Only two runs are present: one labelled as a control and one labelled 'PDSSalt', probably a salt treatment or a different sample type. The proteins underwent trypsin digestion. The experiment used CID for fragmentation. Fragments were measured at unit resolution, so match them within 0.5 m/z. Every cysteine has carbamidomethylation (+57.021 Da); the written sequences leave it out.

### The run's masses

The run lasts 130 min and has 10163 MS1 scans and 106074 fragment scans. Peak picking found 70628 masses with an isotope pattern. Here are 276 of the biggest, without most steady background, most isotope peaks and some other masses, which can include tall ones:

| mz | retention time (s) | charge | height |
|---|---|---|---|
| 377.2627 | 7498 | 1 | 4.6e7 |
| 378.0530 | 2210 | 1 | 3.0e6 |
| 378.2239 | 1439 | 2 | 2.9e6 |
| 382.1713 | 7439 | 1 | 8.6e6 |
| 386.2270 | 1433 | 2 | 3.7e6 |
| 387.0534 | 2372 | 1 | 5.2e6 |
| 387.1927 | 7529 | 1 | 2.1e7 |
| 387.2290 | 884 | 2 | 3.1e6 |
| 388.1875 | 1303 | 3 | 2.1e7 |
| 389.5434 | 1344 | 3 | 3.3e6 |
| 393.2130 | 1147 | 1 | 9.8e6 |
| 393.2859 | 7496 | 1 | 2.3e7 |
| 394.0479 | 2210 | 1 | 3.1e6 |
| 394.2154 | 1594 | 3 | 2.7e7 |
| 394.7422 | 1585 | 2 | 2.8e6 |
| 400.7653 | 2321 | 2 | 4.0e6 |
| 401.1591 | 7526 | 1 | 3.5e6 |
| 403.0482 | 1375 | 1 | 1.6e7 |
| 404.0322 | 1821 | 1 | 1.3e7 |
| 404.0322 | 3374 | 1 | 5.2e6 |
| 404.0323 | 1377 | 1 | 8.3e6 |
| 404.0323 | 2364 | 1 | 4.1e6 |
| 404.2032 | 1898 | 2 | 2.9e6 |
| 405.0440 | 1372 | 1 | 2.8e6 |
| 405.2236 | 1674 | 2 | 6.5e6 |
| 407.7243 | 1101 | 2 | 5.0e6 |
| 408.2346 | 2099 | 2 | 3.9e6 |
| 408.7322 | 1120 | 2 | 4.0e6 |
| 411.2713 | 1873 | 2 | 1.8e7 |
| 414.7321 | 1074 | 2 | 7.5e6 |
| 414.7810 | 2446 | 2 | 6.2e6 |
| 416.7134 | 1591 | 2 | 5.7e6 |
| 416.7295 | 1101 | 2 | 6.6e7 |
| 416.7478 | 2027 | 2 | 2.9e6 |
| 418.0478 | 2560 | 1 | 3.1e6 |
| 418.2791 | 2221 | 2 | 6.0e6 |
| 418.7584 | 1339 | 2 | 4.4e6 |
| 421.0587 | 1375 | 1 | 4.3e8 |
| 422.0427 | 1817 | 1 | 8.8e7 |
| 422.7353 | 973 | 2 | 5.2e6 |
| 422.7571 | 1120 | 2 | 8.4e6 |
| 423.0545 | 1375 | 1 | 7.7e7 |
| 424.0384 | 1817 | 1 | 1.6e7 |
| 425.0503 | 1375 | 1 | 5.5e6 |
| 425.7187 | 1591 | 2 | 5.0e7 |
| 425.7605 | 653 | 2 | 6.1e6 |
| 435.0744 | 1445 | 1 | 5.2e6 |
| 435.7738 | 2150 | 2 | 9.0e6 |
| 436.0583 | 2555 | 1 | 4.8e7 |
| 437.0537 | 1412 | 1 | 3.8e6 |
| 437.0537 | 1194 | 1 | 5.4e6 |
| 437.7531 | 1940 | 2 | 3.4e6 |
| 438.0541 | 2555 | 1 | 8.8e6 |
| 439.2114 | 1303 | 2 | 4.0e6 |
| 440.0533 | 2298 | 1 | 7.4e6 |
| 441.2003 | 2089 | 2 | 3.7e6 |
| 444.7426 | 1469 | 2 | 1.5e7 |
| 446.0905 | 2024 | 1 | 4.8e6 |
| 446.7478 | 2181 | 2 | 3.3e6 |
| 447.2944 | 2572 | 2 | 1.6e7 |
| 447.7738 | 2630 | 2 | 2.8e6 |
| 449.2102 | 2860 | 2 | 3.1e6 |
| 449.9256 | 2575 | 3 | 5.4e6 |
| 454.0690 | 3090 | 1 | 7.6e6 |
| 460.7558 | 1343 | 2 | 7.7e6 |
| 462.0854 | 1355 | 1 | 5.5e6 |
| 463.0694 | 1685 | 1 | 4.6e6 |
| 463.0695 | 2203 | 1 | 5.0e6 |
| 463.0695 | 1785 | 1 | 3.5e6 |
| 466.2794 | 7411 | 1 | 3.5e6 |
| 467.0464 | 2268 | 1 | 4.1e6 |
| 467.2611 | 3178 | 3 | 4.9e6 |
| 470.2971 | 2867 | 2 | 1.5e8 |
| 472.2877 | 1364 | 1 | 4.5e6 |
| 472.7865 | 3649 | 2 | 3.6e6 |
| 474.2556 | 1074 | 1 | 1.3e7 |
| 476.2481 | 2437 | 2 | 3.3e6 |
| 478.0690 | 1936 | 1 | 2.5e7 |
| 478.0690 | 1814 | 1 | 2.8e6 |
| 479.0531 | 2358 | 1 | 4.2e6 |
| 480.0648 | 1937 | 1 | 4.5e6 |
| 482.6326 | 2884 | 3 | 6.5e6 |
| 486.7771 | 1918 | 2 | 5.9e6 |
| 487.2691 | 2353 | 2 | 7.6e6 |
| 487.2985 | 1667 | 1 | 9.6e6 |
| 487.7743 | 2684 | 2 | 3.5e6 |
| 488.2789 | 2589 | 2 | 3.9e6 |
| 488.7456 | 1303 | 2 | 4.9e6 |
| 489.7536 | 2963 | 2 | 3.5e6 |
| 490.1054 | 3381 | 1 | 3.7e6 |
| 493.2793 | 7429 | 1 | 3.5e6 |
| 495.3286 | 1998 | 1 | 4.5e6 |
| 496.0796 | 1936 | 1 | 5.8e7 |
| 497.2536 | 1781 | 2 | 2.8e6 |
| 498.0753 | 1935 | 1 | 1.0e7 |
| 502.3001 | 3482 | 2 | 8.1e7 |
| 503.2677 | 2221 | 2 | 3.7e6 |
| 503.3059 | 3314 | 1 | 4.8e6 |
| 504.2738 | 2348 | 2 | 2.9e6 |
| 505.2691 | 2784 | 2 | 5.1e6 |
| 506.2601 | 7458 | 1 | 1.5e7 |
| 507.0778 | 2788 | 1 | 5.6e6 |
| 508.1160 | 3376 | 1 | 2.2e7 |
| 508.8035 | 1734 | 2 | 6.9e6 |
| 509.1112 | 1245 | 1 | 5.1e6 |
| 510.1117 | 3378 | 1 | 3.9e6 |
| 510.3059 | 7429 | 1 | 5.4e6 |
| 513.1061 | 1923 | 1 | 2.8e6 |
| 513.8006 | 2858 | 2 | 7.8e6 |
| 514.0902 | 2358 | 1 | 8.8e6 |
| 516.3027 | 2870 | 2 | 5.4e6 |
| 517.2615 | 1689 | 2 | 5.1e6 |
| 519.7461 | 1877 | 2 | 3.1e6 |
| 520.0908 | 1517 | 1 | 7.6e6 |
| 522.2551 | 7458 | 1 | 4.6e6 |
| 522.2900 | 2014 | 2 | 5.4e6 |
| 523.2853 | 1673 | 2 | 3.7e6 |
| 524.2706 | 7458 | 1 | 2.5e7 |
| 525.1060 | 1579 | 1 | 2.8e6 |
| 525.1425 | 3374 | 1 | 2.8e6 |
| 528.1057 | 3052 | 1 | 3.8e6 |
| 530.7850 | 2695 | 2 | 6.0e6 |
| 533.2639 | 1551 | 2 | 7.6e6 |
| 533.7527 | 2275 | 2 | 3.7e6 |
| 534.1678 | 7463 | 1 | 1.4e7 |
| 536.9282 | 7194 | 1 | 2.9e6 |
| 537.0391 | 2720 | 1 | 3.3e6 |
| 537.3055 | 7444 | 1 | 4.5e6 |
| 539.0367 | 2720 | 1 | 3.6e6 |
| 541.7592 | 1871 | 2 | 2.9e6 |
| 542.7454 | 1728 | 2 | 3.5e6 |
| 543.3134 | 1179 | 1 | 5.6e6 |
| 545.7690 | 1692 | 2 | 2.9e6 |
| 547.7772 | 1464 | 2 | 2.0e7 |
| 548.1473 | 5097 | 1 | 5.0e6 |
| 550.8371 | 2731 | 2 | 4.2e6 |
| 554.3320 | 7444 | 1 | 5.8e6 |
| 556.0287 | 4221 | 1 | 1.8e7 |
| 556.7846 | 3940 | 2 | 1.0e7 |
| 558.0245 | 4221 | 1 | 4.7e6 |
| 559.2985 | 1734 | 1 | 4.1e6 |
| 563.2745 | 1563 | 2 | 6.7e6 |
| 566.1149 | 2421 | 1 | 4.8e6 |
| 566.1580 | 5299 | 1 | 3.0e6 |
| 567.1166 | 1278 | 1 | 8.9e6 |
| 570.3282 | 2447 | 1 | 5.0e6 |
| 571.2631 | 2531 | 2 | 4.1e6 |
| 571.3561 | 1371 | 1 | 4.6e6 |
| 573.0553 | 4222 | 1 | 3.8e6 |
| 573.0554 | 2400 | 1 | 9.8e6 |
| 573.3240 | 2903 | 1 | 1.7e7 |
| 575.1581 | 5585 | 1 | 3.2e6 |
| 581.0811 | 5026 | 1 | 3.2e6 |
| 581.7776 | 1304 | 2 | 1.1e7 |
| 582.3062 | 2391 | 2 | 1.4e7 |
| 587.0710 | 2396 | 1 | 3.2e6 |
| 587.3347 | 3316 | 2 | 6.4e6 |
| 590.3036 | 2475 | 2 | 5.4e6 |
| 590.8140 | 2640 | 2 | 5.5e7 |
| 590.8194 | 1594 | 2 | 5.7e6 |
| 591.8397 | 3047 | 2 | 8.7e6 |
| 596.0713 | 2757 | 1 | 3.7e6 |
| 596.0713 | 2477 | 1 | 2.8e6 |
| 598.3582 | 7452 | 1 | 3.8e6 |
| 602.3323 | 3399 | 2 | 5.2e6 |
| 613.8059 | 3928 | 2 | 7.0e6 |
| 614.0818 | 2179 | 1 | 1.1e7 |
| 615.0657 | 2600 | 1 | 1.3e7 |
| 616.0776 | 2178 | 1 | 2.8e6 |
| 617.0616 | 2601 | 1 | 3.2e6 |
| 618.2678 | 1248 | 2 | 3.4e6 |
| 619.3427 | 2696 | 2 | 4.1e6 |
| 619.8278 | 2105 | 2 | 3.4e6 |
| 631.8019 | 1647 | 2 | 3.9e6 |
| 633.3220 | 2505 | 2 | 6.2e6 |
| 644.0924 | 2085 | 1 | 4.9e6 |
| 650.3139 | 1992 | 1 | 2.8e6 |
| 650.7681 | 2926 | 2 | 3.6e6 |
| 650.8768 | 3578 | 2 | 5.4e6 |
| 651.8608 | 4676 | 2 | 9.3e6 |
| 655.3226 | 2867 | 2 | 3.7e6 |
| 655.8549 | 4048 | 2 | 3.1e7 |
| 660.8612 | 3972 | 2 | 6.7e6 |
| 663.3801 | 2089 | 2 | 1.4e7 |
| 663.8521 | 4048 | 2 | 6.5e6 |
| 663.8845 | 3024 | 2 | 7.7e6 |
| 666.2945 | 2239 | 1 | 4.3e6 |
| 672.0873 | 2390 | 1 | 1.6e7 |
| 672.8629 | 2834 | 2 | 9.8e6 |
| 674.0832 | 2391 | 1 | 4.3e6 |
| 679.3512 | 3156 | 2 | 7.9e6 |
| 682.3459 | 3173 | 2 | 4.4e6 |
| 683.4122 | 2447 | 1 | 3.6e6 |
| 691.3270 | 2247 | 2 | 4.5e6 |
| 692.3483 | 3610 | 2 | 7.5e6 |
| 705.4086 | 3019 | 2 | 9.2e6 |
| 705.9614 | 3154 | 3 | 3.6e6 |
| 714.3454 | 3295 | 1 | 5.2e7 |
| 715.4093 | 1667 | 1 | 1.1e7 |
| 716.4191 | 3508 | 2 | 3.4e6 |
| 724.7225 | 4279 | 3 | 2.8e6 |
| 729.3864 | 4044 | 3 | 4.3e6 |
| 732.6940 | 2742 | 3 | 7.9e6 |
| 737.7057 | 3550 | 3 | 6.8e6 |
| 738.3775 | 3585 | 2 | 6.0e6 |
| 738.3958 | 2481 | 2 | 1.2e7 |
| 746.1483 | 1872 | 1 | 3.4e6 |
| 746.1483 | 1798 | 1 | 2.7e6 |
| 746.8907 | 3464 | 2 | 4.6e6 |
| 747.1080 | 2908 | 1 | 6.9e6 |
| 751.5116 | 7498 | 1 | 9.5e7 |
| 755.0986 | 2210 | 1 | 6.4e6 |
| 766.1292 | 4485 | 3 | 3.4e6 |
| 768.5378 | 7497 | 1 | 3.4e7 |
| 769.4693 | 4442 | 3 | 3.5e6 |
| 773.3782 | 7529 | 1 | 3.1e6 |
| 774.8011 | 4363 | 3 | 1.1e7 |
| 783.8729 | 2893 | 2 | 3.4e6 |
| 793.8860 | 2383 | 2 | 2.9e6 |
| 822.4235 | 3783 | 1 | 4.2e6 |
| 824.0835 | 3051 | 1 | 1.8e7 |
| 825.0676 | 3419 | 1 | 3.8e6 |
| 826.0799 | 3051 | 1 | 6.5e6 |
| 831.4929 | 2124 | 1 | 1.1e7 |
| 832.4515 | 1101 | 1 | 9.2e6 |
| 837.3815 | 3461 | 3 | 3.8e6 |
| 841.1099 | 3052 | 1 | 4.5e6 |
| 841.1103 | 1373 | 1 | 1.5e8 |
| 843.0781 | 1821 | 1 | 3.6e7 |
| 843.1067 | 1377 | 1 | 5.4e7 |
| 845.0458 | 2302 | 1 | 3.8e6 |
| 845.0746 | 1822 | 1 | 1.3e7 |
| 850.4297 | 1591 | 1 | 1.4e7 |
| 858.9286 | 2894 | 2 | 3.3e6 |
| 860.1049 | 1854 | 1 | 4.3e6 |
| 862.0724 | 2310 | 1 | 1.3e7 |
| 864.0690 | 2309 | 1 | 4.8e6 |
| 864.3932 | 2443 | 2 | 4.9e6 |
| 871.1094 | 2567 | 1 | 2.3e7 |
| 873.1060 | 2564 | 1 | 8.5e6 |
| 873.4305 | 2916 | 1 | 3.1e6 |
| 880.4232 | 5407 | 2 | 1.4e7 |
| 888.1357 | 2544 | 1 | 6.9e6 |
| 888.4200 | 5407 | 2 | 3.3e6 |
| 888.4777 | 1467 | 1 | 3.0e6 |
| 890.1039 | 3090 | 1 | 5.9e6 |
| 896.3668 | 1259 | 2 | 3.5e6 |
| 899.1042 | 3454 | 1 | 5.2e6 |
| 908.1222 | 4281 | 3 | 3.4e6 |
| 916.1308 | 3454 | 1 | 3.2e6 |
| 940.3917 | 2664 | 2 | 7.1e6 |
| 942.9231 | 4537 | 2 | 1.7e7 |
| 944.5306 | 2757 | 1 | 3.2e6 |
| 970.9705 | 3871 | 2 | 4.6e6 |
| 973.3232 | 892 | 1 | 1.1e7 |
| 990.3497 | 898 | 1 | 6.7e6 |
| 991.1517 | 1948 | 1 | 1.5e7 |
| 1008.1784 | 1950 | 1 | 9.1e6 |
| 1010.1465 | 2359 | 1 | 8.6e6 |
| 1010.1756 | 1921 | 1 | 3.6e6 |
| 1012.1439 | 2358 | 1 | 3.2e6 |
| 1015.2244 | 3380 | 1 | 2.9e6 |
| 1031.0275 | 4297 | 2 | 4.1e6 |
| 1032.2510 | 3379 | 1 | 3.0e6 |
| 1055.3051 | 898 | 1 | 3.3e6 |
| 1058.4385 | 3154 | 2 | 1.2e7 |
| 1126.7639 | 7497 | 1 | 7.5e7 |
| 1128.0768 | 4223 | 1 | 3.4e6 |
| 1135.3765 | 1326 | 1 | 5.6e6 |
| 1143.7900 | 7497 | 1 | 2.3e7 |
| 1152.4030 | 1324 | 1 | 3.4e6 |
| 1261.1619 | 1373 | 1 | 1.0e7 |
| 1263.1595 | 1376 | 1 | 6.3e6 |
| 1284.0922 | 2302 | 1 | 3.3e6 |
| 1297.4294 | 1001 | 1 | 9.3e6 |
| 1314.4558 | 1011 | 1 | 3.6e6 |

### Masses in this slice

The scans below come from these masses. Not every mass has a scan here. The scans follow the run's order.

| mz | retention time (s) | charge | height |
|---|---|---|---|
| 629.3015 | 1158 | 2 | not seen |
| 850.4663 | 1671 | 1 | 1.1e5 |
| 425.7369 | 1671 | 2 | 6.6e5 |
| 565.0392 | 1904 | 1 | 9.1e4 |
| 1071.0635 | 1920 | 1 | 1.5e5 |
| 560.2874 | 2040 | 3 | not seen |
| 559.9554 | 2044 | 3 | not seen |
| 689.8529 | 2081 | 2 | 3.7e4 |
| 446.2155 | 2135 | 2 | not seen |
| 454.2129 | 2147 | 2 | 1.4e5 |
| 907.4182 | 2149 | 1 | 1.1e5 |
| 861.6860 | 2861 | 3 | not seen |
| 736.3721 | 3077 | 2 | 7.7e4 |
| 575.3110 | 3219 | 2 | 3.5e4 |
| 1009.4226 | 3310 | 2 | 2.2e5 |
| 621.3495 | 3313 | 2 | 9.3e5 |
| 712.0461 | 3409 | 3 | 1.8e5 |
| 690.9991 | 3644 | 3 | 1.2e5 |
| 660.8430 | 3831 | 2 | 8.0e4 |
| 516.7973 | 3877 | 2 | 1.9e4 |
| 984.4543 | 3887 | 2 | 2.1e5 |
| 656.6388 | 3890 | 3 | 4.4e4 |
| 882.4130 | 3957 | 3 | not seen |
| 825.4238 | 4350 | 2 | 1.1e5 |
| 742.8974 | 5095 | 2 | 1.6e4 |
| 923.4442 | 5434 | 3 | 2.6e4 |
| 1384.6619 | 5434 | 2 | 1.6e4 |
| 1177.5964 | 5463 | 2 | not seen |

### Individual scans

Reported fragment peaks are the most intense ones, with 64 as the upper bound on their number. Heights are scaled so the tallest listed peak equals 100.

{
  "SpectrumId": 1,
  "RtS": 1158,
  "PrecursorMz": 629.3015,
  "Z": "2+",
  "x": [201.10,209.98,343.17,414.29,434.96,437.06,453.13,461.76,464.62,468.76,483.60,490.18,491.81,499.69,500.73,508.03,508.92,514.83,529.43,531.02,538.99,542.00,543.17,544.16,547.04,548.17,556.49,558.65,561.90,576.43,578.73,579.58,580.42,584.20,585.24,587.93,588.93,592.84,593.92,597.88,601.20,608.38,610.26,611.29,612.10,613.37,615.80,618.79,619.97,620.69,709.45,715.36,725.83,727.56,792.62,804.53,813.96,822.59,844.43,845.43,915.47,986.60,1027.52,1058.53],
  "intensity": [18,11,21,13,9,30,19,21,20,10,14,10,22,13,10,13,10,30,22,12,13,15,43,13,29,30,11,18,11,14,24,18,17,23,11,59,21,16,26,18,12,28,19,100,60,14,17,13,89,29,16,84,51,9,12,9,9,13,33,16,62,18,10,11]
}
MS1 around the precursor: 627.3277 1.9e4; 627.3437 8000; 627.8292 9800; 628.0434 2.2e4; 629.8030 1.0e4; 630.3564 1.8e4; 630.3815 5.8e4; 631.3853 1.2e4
Assignments:
  619.97 precursor-H2O++
  715.36 y7+
  915.47 y9+
  543.17 b6+
  844.43 y8+
  593.92 y12++
  529.43 y11++
  343.17 b4+
  986.60 y10+
  201.10 b2+
  845.43 y8+ M+1
  414.29 b5+
  544.16 b6+ M+1
Proposed peptide: AEAAAEPAAEEAK, probability 99%

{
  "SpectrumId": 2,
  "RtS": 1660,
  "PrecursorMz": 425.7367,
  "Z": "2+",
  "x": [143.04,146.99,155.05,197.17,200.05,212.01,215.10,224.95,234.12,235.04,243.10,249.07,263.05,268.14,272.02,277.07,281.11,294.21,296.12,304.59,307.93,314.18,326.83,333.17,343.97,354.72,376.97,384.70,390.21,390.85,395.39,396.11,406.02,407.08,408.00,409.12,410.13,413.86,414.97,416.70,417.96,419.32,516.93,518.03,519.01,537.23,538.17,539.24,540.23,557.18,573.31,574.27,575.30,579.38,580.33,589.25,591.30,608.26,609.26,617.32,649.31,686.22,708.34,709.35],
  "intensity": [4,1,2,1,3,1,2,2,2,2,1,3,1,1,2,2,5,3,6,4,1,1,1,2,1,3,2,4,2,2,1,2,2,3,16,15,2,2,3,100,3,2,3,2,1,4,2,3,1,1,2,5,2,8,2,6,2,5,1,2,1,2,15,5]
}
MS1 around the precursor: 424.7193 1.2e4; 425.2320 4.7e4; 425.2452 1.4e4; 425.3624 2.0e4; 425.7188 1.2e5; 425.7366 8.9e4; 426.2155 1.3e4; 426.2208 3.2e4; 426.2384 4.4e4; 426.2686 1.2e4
Assignments:
  416.70 precursor-H2O++
  708.34 y6+
  579.38 y5+
  709.35 y6+ M+1
  143.04 b2+
  419.32 b4+
  333.17 y3+
  580.33 y5+ M+1
Proposed peptide: AAEFVVSK, probability 98%

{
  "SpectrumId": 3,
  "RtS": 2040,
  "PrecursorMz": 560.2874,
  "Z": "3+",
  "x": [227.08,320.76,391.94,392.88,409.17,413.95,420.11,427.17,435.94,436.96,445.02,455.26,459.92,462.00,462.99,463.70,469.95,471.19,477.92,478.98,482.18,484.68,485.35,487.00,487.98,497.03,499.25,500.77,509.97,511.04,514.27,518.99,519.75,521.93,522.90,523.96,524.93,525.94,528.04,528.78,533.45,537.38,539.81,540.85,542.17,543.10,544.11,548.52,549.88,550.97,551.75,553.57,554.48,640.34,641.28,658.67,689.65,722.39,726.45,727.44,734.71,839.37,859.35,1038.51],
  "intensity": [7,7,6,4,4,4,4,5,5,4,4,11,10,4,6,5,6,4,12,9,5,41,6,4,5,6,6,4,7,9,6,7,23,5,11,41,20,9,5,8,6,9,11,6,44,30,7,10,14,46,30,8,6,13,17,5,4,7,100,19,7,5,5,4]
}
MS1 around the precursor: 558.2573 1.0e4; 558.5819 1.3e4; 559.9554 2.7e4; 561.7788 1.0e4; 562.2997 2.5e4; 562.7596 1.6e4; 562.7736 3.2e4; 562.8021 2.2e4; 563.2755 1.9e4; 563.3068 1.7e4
Assignments: none
Proposed peptide: no confident match

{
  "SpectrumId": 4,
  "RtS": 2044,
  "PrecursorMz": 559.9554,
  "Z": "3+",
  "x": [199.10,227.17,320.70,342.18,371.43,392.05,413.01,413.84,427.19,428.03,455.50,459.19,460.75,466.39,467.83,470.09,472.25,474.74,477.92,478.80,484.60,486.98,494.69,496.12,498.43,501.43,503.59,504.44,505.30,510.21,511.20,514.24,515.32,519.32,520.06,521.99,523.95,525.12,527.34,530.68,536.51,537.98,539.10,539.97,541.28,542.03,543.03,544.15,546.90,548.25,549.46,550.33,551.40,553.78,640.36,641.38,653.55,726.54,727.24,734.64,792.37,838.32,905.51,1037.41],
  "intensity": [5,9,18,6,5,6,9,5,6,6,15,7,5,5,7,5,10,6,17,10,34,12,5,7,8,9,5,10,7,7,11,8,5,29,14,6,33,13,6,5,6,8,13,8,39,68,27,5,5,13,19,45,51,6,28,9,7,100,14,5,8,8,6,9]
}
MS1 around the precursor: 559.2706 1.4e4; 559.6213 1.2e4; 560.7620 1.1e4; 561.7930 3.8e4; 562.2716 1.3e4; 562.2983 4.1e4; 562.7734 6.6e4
Assignments:
  484.60 y9++
  519.32 b8++
  640.36 y6+
  549.46 y10-H2O++
  320.70 y6++
  455.50 b7++
  472.25 y4+
  641.38 y6+ M+1
  1037.41 b8+
  838.32 b6+
  553.78 precursor-H2O+++
Proposed peptide: RYNQFEAQPATVPR as its M+1 isotope, probability 99%

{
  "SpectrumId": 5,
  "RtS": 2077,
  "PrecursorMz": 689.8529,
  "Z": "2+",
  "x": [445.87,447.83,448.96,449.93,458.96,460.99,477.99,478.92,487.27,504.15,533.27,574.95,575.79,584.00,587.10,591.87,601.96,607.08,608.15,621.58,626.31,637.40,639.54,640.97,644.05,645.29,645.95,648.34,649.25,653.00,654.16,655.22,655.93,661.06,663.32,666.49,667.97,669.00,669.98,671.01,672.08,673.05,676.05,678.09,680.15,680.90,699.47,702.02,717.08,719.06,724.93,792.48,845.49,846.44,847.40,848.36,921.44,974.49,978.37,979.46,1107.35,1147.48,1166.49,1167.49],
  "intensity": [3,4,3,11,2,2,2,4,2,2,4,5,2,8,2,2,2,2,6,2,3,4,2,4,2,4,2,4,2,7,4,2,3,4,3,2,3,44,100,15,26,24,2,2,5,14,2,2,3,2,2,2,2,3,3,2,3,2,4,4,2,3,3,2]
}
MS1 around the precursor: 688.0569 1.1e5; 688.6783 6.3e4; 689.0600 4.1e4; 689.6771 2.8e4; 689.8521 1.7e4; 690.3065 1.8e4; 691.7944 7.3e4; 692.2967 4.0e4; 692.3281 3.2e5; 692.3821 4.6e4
Assignments:
  680.90 precursor-H2O++
  533.27 y5+
  1166.49 y11+
  1147.48 b11+
  921.44 y8+
  846.44 b8+
  1167.49 y11+ M+1
Proposed peptide: IVSGTEVCTTVGR, probability 90%

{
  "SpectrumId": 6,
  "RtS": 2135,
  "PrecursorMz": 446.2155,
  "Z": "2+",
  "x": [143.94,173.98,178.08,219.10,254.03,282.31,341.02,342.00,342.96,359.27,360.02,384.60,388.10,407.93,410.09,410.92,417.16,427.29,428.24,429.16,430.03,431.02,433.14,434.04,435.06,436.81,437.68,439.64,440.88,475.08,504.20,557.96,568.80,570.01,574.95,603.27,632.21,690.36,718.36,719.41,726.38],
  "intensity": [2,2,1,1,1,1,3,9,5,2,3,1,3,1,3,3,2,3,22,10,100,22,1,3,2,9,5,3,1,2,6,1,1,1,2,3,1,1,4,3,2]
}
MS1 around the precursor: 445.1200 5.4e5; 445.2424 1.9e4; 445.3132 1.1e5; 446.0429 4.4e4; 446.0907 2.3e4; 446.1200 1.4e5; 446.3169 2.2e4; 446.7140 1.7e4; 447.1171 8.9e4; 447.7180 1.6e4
Assignments:
  436.81 precursor-H2O++
  504.20 y6+
  718.36 y8+
  388.10 b3+
  417.16 y5+
Proposed peptide: [+42.0106]-MDVSGAAAK, probability 90%

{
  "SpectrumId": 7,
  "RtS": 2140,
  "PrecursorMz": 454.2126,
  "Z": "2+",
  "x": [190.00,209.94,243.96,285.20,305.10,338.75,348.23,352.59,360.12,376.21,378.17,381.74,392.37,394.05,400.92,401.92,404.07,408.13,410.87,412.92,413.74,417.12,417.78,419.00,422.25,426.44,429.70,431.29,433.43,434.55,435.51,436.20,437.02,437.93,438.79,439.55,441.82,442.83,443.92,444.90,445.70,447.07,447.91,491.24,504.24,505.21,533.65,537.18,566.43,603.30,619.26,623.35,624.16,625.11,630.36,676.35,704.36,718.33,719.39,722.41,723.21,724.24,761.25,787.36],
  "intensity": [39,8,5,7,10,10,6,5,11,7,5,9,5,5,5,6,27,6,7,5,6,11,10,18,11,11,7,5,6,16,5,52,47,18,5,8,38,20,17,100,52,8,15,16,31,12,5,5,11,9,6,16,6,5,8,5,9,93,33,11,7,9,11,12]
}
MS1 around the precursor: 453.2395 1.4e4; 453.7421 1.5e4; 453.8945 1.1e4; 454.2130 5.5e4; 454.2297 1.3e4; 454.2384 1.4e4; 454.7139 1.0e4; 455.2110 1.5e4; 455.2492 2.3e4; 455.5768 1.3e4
Against scan 6, this peptide measures about 15.99 Da heavier. Shared peaks include scan 6's y5+, y6+ and y8+. Shifted by that mass: scan 6's b3+ to 404.07.
Assignments:
  444.90 precursor-H2O++
  718.33 y8+
  190.00 b1+
  719.39 y8+ M+1
  504.24 y6+
  404.07 b3+
  491.24 b4+
  505.21 y6+ M+1
  417.12 y5+
  761.25 b8+
  360.12 y4+
  305.10 b2+
  603.30 y7+
  376.21 a3+
  619.26 b6+
Proposed peptide: [+42.0106]-M[+15.9949]DVSGAAAK, probability 98%

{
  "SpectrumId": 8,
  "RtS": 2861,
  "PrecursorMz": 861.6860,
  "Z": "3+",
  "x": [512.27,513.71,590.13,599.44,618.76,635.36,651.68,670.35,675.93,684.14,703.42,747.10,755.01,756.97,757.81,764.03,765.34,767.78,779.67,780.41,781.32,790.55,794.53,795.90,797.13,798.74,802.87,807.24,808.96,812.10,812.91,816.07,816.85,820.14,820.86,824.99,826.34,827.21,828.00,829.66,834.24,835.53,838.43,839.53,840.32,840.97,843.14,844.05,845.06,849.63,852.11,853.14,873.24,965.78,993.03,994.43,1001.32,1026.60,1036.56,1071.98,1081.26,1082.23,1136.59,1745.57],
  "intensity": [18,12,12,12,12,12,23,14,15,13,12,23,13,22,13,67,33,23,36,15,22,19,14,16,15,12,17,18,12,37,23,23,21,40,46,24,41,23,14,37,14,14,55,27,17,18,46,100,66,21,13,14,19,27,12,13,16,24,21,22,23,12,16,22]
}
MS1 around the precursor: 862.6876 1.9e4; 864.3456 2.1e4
Assignments:
  838.43 y10+
  820.86 y18-H2O++
  829.66 y18++
  765.34 y17++ or b15++
  839.53 y10+ M+1
  1081.26 y24++
  1745.57 b17+
  1036.56 b21++ or y12-H2O+
  873.24 b17++
  512.27 y6+
  670.35 y8+
  993.03 b20++
  599.44 y7+
Proposed peptide: MYQGAGADMEGGMDDDTPAASGGPGPK, probability 90%

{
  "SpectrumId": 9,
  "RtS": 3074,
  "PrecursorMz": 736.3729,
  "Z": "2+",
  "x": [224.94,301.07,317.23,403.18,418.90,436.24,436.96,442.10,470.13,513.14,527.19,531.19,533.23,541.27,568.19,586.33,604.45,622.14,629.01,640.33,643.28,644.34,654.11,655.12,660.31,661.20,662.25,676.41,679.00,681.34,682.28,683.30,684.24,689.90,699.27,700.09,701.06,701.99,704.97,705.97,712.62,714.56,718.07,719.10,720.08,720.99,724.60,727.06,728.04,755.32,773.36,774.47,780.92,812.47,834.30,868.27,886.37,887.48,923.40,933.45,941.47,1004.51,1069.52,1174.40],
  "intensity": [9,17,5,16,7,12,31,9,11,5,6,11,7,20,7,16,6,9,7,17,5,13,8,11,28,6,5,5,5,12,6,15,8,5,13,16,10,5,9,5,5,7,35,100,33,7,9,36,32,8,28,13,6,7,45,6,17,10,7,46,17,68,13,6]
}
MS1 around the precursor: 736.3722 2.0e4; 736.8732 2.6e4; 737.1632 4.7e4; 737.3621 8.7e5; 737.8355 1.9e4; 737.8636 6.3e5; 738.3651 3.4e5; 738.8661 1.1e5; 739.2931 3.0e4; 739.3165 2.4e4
Assignments:
  727.06 precursor-H2O++
  773.36 y7+
  660.31 y6+
  886.37 y8+
  941.47 b8+
  586.33 b5+
  403.18 y4+
  1069.52 b9+
  699.27 b6+
  774.47 y7+ M+1
  681.34 b6-H2O+
  531.19 y5+
  887.48 y8+ M+1
  755.32 y7-H2O+
  812.47 b7+
  568.19 b5-H2O+
  923.40 b8-H2O+
  682.28 b6-H2O+ M+1
  661.20 y6+ M+1
  643.28 y6-NH3+
  513.14 y5-H2O+
Proposed peptide: EVDELLLEQGGNR, probability 99%

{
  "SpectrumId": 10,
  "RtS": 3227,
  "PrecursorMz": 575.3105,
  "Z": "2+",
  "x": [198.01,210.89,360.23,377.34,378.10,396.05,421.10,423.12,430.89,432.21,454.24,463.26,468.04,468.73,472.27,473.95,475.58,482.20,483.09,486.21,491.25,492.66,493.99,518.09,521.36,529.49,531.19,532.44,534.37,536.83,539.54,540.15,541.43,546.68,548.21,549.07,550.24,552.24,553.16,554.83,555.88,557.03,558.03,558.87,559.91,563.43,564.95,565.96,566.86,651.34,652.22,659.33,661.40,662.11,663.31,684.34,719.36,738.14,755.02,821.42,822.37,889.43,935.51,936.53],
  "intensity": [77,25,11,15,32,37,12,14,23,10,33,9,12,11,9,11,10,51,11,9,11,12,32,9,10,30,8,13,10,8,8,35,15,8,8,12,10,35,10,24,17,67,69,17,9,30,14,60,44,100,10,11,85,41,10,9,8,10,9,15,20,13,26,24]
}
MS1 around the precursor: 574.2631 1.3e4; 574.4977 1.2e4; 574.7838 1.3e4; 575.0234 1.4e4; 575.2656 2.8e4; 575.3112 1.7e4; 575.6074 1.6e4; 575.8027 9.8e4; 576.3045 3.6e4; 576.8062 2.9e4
Assignments:
  565.96 precursor-H2O++
  935.51 y9+
  822.37 y8+
  889.43 b8+
  491.25 b4+
  659.33 y7+
  360.23 y4+
  463.26 a4+
  719.36 b6+
Proposed peptide: DVLYEVAVGGK, probability 90%

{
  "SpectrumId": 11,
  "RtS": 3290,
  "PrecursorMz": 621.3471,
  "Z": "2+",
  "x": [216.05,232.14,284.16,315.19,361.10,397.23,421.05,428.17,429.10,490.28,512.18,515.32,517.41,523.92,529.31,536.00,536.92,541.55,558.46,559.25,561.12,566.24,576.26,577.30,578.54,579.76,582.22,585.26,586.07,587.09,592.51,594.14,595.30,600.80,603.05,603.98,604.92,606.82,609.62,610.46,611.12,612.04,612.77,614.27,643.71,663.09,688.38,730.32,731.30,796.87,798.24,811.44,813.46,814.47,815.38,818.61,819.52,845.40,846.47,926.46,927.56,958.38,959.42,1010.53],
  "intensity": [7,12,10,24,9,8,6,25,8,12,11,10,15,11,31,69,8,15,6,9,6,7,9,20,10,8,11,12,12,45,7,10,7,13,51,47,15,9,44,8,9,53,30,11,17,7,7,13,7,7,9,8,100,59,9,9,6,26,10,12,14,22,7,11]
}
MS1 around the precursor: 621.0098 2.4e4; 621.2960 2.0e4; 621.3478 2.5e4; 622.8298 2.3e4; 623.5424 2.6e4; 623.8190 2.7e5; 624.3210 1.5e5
Assignments:
  612.04 precursor-H2O++
  529.31 y10++
  845.40 y8+
  958.38 y9+
  730.32 y7+
  232.14 y2+
  512.18 b5+
  1010.53 b10+
  284.16 b3+
  846.47 y8+ M+1
  559.25 y5+
  798.24 b8+
  397.23 b4+
  731.30 y7+ M+1
  959.42 y9+ M+1
Proposed peptide: ALVLDGNDLVGR, probability 99%

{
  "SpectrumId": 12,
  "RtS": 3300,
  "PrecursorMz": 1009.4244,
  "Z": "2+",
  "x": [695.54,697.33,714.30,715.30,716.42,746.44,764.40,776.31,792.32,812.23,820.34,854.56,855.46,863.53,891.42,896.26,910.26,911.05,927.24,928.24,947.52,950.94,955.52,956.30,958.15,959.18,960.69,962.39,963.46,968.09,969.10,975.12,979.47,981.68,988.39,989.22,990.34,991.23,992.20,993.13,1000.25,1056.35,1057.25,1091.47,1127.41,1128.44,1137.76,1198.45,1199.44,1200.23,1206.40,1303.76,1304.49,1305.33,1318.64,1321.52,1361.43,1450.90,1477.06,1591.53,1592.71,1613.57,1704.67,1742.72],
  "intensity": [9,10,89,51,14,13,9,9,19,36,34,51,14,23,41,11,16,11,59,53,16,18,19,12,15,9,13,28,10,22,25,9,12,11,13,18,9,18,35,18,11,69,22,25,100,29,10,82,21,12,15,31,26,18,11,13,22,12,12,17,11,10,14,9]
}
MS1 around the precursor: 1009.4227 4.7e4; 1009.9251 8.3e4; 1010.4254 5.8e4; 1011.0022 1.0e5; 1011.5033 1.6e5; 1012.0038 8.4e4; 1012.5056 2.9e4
Assignments:
  1127.41 y9+
  1198.45 y10+
  1056.35 y8+
  927.24 y7+
  891.42 b8+
  812.23 y6+
  820.34 b7+
  1128.44 y9+ M+1
  962.39 b9+
  1091.47 b10+
  1361.43 y11+
  1057.25 y8+ M+1
  1199.44 y10+ M+1
  792.32 a7+
  1591.53 y13+
  910.26 y7-NH3+ or y15++
  1206.40 b11+
  1704.67 y14+
  1321.52 b12+
  1000.25 precursor-H2O++
  1592.71 y13+ M+1
  1613.57 b14+
  963.46 b9+ M+1
  697.33 y5+
  1742.72 b15+
Proposed peptide: VVDLDDYAAEDDEYEEK, probability 99%

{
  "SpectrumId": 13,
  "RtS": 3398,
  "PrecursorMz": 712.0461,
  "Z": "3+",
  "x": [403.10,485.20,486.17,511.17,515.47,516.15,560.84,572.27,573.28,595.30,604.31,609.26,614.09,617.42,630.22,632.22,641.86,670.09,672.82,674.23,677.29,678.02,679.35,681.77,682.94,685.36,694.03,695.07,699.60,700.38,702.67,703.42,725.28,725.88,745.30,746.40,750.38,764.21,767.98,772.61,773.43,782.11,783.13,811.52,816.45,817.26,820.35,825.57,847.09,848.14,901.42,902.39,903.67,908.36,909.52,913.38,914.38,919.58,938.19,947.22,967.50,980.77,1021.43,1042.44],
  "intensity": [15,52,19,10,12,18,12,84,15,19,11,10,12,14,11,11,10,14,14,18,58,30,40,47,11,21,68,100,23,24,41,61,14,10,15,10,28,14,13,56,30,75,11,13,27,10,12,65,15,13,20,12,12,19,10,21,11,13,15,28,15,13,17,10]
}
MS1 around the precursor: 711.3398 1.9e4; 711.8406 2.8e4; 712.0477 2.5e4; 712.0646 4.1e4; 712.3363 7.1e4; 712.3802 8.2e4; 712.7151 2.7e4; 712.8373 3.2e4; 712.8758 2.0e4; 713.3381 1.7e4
Assignments:
  572.27 y5+
  782.11 b15++
  825.57 b16++
  485.20 y4+
  681.77 b13++
  947.22 y18++
  685.36 y6+
  901.42 y8+
  486.17 y4+ M+1
  1021.43 b10+
  847.09 y16++
  573.28 y5+ M+1
  617.42 b12++
  725.28 b14++
  811.52 y15++
  980.77 b19++
  903.67 y17++
  560.84 b11++
  902.39 y8+ M+1
  511.17 b10++
Proposed peptide: LQSLAGQHADVLESLSPNVR, probability 99%

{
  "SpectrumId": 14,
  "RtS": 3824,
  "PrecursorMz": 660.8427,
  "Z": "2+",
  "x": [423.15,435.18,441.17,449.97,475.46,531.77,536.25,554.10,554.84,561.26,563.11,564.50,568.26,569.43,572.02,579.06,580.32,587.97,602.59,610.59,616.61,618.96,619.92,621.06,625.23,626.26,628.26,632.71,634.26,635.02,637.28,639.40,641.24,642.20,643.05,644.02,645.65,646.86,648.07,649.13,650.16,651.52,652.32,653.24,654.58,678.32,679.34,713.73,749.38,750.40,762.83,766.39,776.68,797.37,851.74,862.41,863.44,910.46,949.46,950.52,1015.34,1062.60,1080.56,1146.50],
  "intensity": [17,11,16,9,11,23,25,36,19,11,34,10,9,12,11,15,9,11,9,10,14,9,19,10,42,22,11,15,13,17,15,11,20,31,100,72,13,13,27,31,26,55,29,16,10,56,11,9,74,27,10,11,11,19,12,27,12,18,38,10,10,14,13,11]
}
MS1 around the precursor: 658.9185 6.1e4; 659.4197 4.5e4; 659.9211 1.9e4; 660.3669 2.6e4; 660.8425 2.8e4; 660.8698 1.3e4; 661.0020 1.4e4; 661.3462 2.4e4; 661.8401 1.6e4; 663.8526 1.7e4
Assignments:
  749.38 y6+
  678.32 y5+
  651.52 precursor-H2O++
  625.23 b6-H2O+
  949.46 y8+
  563.11 y4+
  750.40 y6+ M+1
  862.41 y7+
  531.77 y9++
  626.26 b6-H2O+ M+1
  441.17 b4-H2O+
  1062.60 y9+
  863.44 y7+ M+1
  679.34 y5+ M+1
  435.18 y3+
  1146.50 b10+
  950.52 y8+ M+1
Proposed peptide: EELSLADQFIR, probability 99%

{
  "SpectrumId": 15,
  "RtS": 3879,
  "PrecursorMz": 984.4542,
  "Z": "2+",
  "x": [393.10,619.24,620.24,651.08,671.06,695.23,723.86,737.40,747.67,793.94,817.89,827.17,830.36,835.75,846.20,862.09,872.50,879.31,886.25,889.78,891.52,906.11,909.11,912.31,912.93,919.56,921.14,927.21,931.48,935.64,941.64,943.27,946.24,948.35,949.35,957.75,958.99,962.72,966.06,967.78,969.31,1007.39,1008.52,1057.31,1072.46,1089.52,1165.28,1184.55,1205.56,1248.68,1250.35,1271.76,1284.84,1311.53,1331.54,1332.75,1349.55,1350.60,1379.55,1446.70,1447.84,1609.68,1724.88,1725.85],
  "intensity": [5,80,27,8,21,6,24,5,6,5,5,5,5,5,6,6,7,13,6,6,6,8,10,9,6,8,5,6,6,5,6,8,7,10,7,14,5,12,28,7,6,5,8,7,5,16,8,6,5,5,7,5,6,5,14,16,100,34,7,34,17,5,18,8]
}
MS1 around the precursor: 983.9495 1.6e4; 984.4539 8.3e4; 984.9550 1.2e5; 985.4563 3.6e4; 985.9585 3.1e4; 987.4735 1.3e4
Assignments:
  1349.55 y12+ or b13+
  619.24 b6+ or y5+
  1446.70 y13+
  723.86 y13++
  1724.88 b16+
  1447.84 y13+ M+1
  1332.75 y12-NH3+ or b13-NH3+
  1089.52 y10+
  1331.54 b13-H2O+
  879.31 b8+
  1725.85 b16+ M+1
  1250.35 b12+
  927.21 y17++
  1184.55 y11-H2O+
  1072.46 y10-NH3+
  393.10 b4+
  1609.68 b15+
Proposed peptide: DYGGEPFIDGQAVPYDPK, probability 99%

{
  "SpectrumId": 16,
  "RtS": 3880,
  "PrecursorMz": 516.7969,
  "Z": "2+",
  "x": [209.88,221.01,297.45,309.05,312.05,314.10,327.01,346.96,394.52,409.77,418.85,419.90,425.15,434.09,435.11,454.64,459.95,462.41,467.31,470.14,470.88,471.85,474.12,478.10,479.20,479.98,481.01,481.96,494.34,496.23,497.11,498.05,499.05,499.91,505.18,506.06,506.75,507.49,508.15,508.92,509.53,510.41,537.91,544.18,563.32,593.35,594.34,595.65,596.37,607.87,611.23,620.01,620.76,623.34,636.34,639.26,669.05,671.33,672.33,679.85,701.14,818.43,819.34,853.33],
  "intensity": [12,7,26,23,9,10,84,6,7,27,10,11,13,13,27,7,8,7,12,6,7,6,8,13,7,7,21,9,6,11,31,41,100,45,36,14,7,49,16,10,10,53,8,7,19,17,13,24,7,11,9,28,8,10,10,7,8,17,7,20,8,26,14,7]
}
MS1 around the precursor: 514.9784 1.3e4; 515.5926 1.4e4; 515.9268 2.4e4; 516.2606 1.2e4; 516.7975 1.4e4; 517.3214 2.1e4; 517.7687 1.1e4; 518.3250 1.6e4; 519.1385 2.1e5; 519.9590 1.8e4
Assignments:
  327.01 b3+
  507.49 precursor-H2O++
  593.35 y5+
  478.10 y4+
Proposed peptide: LRGIDMSLK, probability 25%

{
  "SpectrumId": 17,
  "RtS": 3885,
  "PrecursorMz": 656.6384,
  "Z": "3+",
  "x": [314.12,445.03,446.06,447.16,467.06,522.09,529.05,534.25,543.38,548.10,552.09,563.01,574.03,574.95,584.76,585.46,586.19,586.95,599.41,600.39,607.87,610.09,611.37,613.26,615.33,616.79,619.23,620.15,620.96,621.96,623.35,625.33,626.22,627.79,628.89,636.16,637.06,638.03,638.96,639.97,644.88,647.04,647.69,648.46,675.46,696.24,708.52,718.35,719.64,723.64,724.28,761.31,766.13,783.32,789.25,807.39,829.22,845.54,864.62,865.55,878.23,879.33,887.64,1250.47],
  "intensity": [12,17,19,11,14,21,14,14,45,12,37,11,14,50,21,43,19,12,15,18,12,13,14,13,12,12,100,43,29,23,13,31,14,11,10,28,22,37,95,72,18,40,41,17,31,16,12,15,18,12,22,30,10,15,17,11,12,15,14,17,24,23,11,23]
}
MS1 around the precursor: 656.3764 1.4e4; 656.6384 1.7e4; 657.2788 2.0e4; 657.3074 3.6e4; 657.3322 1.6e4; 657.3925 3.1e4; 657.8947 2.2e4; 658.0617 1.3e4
Assignments:
  619.23 y5+
  620.15 y5+ M+1
  675.46 y12++ or b13++
  1250.47 b12+
  522.09 b5+
  789.25 y7+
  718.35 y6+
  845.54 y16++
  616.79 b12-H2O++
  723.64 b14++ or y13++
Proposed peptide: DYGGEPFIDGQAVPYDPK, probability 90%

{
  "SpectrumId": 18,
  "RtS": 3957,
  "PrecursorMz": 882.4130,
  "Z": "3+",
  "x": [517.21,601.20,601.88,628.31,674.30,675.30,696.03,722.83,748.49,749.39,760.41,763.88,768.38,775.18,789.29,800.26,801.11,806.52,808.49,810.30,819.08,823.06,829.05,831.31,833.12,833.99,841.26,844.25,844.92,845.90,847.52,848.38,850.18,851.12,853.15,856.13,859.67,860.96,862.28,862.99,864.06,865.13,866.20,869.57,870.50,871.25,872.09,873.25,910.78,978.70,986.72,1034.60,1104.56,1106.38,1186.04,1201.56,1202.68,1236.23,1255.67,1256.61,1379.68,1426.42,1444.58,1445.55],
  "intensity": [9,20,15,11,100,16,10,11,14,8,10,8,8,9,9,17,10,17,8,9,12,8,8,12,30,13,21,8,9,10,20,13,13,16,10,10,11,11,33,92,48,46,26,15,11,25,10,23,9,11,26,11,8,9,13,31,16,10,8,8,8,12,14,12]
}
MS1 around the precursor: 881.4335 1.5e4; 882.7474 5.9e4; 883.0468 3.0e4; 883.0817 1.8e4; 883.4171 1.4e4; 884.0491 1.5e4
Assignments:
  674.30 y6+
  862.28 y17++
  1201.56 y11+
  986.72 b19++
  675.30 y6+ M+1
  1202.68 y11+ M+1
  1444.58 b14+
  819.08 y16++
  1445.55 b14+ M+1
  722.83 b14++ or y14-H2O++
  1236.23 b24++
  775.18 y15++
  789.29 y7+
  1104.56 y10+
  763.88 y22+++
Proposed peptide: WAVELHDASSSSSSPAFPDPPGFTR, probability 90%

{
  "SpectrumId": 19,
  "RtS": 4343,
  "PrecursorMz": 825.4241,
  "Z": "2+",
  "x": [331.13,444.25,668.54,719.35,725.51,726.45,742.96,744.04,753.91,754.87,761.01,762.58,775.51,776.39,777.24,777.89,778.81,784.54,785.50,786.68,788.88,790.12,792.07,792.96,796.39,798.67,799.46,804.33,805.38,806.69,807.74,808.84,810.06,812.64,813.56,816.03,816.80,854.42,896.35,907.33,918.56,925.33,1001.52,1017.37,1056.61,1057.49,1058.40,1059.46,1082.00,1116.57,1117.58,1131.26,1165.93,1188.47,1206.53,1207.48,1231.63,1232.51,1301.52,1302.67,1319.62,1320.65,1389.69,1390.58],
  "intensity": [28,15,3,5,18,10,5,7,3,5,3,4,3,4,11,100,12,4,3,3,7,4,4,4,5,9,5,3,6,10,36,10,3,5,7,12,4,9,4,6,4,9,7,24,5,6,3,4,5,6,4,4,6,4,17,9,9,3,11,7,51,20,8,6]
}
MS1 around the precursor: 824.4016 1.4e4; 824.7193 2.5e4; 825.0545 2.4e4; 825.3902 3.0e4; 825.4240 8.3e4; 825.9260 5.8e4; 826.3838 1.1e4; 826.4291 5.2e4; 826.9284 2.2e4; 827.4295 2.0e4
Assignments:
  1319.62 b12+
  331.13 y3+
  1320.65 b12+ M+1
  725.51 y7+
  1206.53 b11+
  444.25 y4+
  1301.52 b12-H2O+
  726.45 y7+ M+1
  1207.48 b11+ M+1
  854.42 y8+
  1231.63 y11+
  925.33 b8+
  1389.69 y13+
  1001.52 y9+
  1390.58 y13+ M+1
  1116.57 y10+
  907.33 b8-H2O+
  796.39 b7+
  1117.58 y10+ M+1
  1188.47 b11-H2O+
  1232.51 y11+ M+1
Proposed peptide: FLSADDFEPALIPSK, probability 99%

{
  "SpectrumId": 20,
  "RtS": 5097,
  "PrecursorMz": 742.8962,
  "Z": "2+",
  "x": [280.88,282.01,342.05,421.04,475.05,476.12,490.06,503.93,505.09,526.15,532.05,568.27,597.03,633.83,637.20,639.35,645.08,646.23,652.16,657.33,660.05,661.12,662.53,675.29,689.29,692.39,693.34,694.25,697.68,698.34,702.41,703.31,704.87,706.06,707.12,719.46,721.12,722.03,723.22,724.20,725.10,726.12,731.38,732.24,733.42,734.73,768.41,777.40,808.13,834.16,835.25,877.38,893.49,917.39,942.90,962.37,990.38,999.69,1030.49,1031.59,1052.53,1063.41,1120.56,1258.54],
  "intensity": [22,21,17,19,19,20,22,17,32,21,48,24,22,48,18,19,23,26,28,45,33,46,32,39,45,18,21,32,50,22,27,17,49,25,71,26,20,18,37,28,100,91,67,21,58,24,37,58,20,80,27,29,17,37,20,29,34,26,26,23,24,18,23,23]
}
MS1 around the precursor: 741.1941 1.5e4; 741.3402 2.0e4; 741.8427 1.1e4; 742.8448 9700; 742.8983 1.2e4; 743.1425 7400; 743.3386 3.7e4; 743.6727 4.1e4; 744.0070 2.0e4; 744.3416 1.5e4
Assignments:
  917.39 y7+
  1030.49 y8+
  568.27 b5+
  1258.54 y10+
  476.12 y4+
  639.35 y5+
  342.05 b3+
Proposed peptide: ILDILDYYLSEK, probability 90%

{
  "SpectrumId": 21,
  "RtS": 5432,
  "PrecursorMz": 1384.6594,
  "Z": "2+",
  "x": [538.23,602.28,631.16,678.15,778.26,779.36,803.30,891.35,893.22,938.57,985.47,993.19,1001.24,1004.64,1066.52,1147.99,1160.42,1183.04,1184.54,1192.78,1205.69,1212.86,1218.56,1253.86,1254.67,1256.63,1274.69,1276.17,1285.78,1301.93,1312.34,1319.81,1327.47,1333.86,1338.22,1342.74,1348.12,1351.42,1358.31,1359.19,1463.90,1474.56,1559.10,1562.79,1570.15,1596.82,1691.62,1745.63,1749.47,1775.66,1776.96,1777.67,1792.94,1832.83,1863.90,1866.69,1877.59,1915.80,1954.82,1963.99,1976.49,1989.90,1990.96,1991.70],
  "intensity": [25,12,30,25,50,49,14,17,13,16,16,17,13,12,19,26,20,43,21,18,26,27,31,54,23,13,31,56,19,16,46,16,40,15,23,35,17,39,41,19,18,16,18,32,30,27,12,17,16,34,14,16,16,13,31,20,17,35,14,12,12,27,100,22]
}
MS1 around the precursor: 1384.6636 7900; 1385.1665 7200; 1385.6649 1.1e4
Assignments:
  778.26 y6+
  1327.47 y24++
  1562.79 y14+
  1218.56 y10+
  631.16 y5+
  1989.90 b19+
  1205.69 b11+
  1745.63 b17-H2O+
  891.35 y7+
  1474.56 b14-H2O+
  1792.94 y16+
  803.30 b7+
  1832.83 y17-NH3+
  1004.64 y8+
  1691.62 y15+
Proposed peptide: LTICEGEDGTESSLGDVLIFPDMIR as its M+1 isotope, probability 90%

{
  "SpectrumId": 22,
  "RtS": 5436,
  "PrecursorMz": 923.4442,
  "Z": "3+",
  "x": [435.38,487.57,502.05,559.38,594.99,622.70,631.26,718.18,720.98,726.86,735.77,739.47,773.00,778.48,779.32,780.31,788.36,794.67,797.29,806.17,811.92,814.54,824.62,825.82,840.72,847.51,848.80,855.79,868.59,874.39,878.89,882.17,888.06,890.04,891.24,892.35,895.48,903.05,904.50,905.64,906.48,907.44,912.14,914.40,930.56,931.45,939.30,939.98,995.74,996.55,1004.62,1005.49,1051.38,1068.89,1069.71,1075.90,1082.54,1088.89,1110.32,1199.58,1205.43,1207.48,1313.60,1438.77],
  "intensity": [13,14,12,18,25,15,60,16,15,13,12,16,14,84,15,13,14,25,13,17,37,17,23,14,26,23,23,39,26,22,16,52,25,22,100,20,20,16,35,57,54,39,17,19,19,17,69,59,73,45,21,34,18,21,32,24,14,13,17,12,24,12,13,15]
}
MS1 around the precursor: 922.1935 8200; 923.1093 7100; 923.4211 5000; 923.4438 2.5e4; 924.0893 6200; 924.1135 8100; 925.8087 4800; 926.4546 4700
Assignments:
  891.24 y7+
  778.48 y6+
  995.74 b19++
  939.30 b18++
  631.26 y5+
  882.17 b17++
  1205.43 b11+
  1075.90 y20++
  874.39 y7-NH3+
  1004.62 y8+
  1068.89 b20++
  892.35 y7+ M+1
  779.32 y6+ M+1
Proposed peptide: LTICEGEDGTESSLGDVLIFPDMIR as its M+1 isotope, probability 90%

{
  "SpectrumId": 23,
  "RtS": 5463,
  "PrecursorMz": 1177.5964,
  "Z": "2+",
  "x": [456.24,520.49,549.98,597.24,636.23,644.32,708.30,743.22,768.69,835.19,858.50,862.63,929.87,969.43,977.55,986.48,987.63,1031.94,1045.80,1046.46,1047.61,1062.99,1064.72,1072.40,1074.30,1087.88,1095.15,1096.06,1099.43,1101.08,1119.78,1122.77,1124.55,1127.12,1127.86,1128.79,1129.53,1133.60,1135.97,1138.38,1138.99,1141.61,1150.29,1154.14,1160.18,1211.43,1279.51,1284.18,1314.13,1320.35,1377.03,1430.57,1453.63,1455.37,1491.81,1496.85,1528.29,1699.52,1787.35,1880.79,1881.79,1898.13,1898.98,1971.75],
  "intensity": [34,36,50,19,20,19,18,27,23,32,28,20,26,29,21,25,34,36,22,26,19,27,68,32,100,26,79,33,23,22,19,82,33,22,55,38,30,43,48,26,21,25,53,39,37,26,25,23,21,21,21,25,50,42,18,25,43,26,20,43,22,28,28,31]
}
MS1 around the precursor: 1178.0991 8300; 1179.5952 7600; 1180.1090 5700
Assignments:
  1074.30 y9+
  1122.77 b11+
  987.63 y8+
  456.24 y4+
  969.43 y8-H2O+
  858.50 y7+
  743.22 y6+
  1496.85 b15+
Proposed peptide: ALAEPVEALLDSASEDTWPAIR, probability 90%

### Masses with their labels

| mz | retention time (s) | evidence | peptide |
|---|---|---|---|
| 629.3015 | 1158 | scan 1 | AEAAAEPAAEEAK |
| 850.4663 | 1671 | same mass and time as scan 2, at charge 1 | AAEFVVSK |
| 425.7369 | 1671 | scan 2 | AAEFVVSK |
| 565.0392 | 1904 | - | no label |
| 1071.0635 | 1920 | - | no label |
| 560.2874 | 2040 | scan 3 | no label |
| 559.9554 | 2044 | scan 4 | RYNQFEAQPATVPR as its M+1 isotope |
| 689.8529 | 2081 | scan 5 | IVSGTEVCTTVGR |
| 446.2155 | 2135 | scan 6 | [+42.0106]-MDVSGAAAK |
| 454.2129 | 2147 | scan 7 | [+42.0106]-M[+15.9949]DVSGAAAK |
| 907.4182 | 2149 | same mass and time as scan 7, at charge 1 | [+42.0106]-M[+15.9949]DVSGAAAK |
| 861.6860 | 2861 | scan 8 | MYQGAGADMEGGMDDDTPAASGGPGPK |
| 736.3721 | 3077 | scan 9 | EVDELLLEQGGNR |
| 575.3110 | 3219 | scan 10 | DVLYEVAVGGK |
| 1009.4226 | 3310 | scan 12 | VVDLDDYAAEDDEYEEK |
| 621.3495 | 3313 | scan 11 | ALVLDGNDLVGR |
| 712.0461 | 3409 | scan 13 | LQSLAGQHADVLESLSPNVR |
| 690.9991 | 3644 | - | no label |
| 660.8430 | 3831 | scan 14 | EELSLADQFIR |
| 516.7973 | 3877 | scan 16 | LRGIDMSLK (only a guess) |
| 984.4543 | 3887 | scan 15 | DYGGEPFIDGQAVPYDPK |
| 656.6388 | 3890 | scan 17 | DYGGEPFIDGQAVPYDPK |
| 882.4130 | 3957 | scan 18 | WAVELHDASSSSSSPAFPDPPGFTR |
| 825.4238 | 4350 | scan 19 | FLSADDFEPALIPSK |
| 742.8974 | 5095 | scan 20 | ILDILDYYLSEK |
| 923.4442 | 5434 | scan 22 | LTICEGEDGTESSLGDVLIFPDMIR as its M+1 isotope |
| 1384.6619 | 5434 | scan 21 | LTICEGEDGTESSLGDVLIFPDMIR as its M+1 isotope |
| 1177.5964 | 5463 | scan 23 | ALAEPVEALLDSASEDTWPAIR |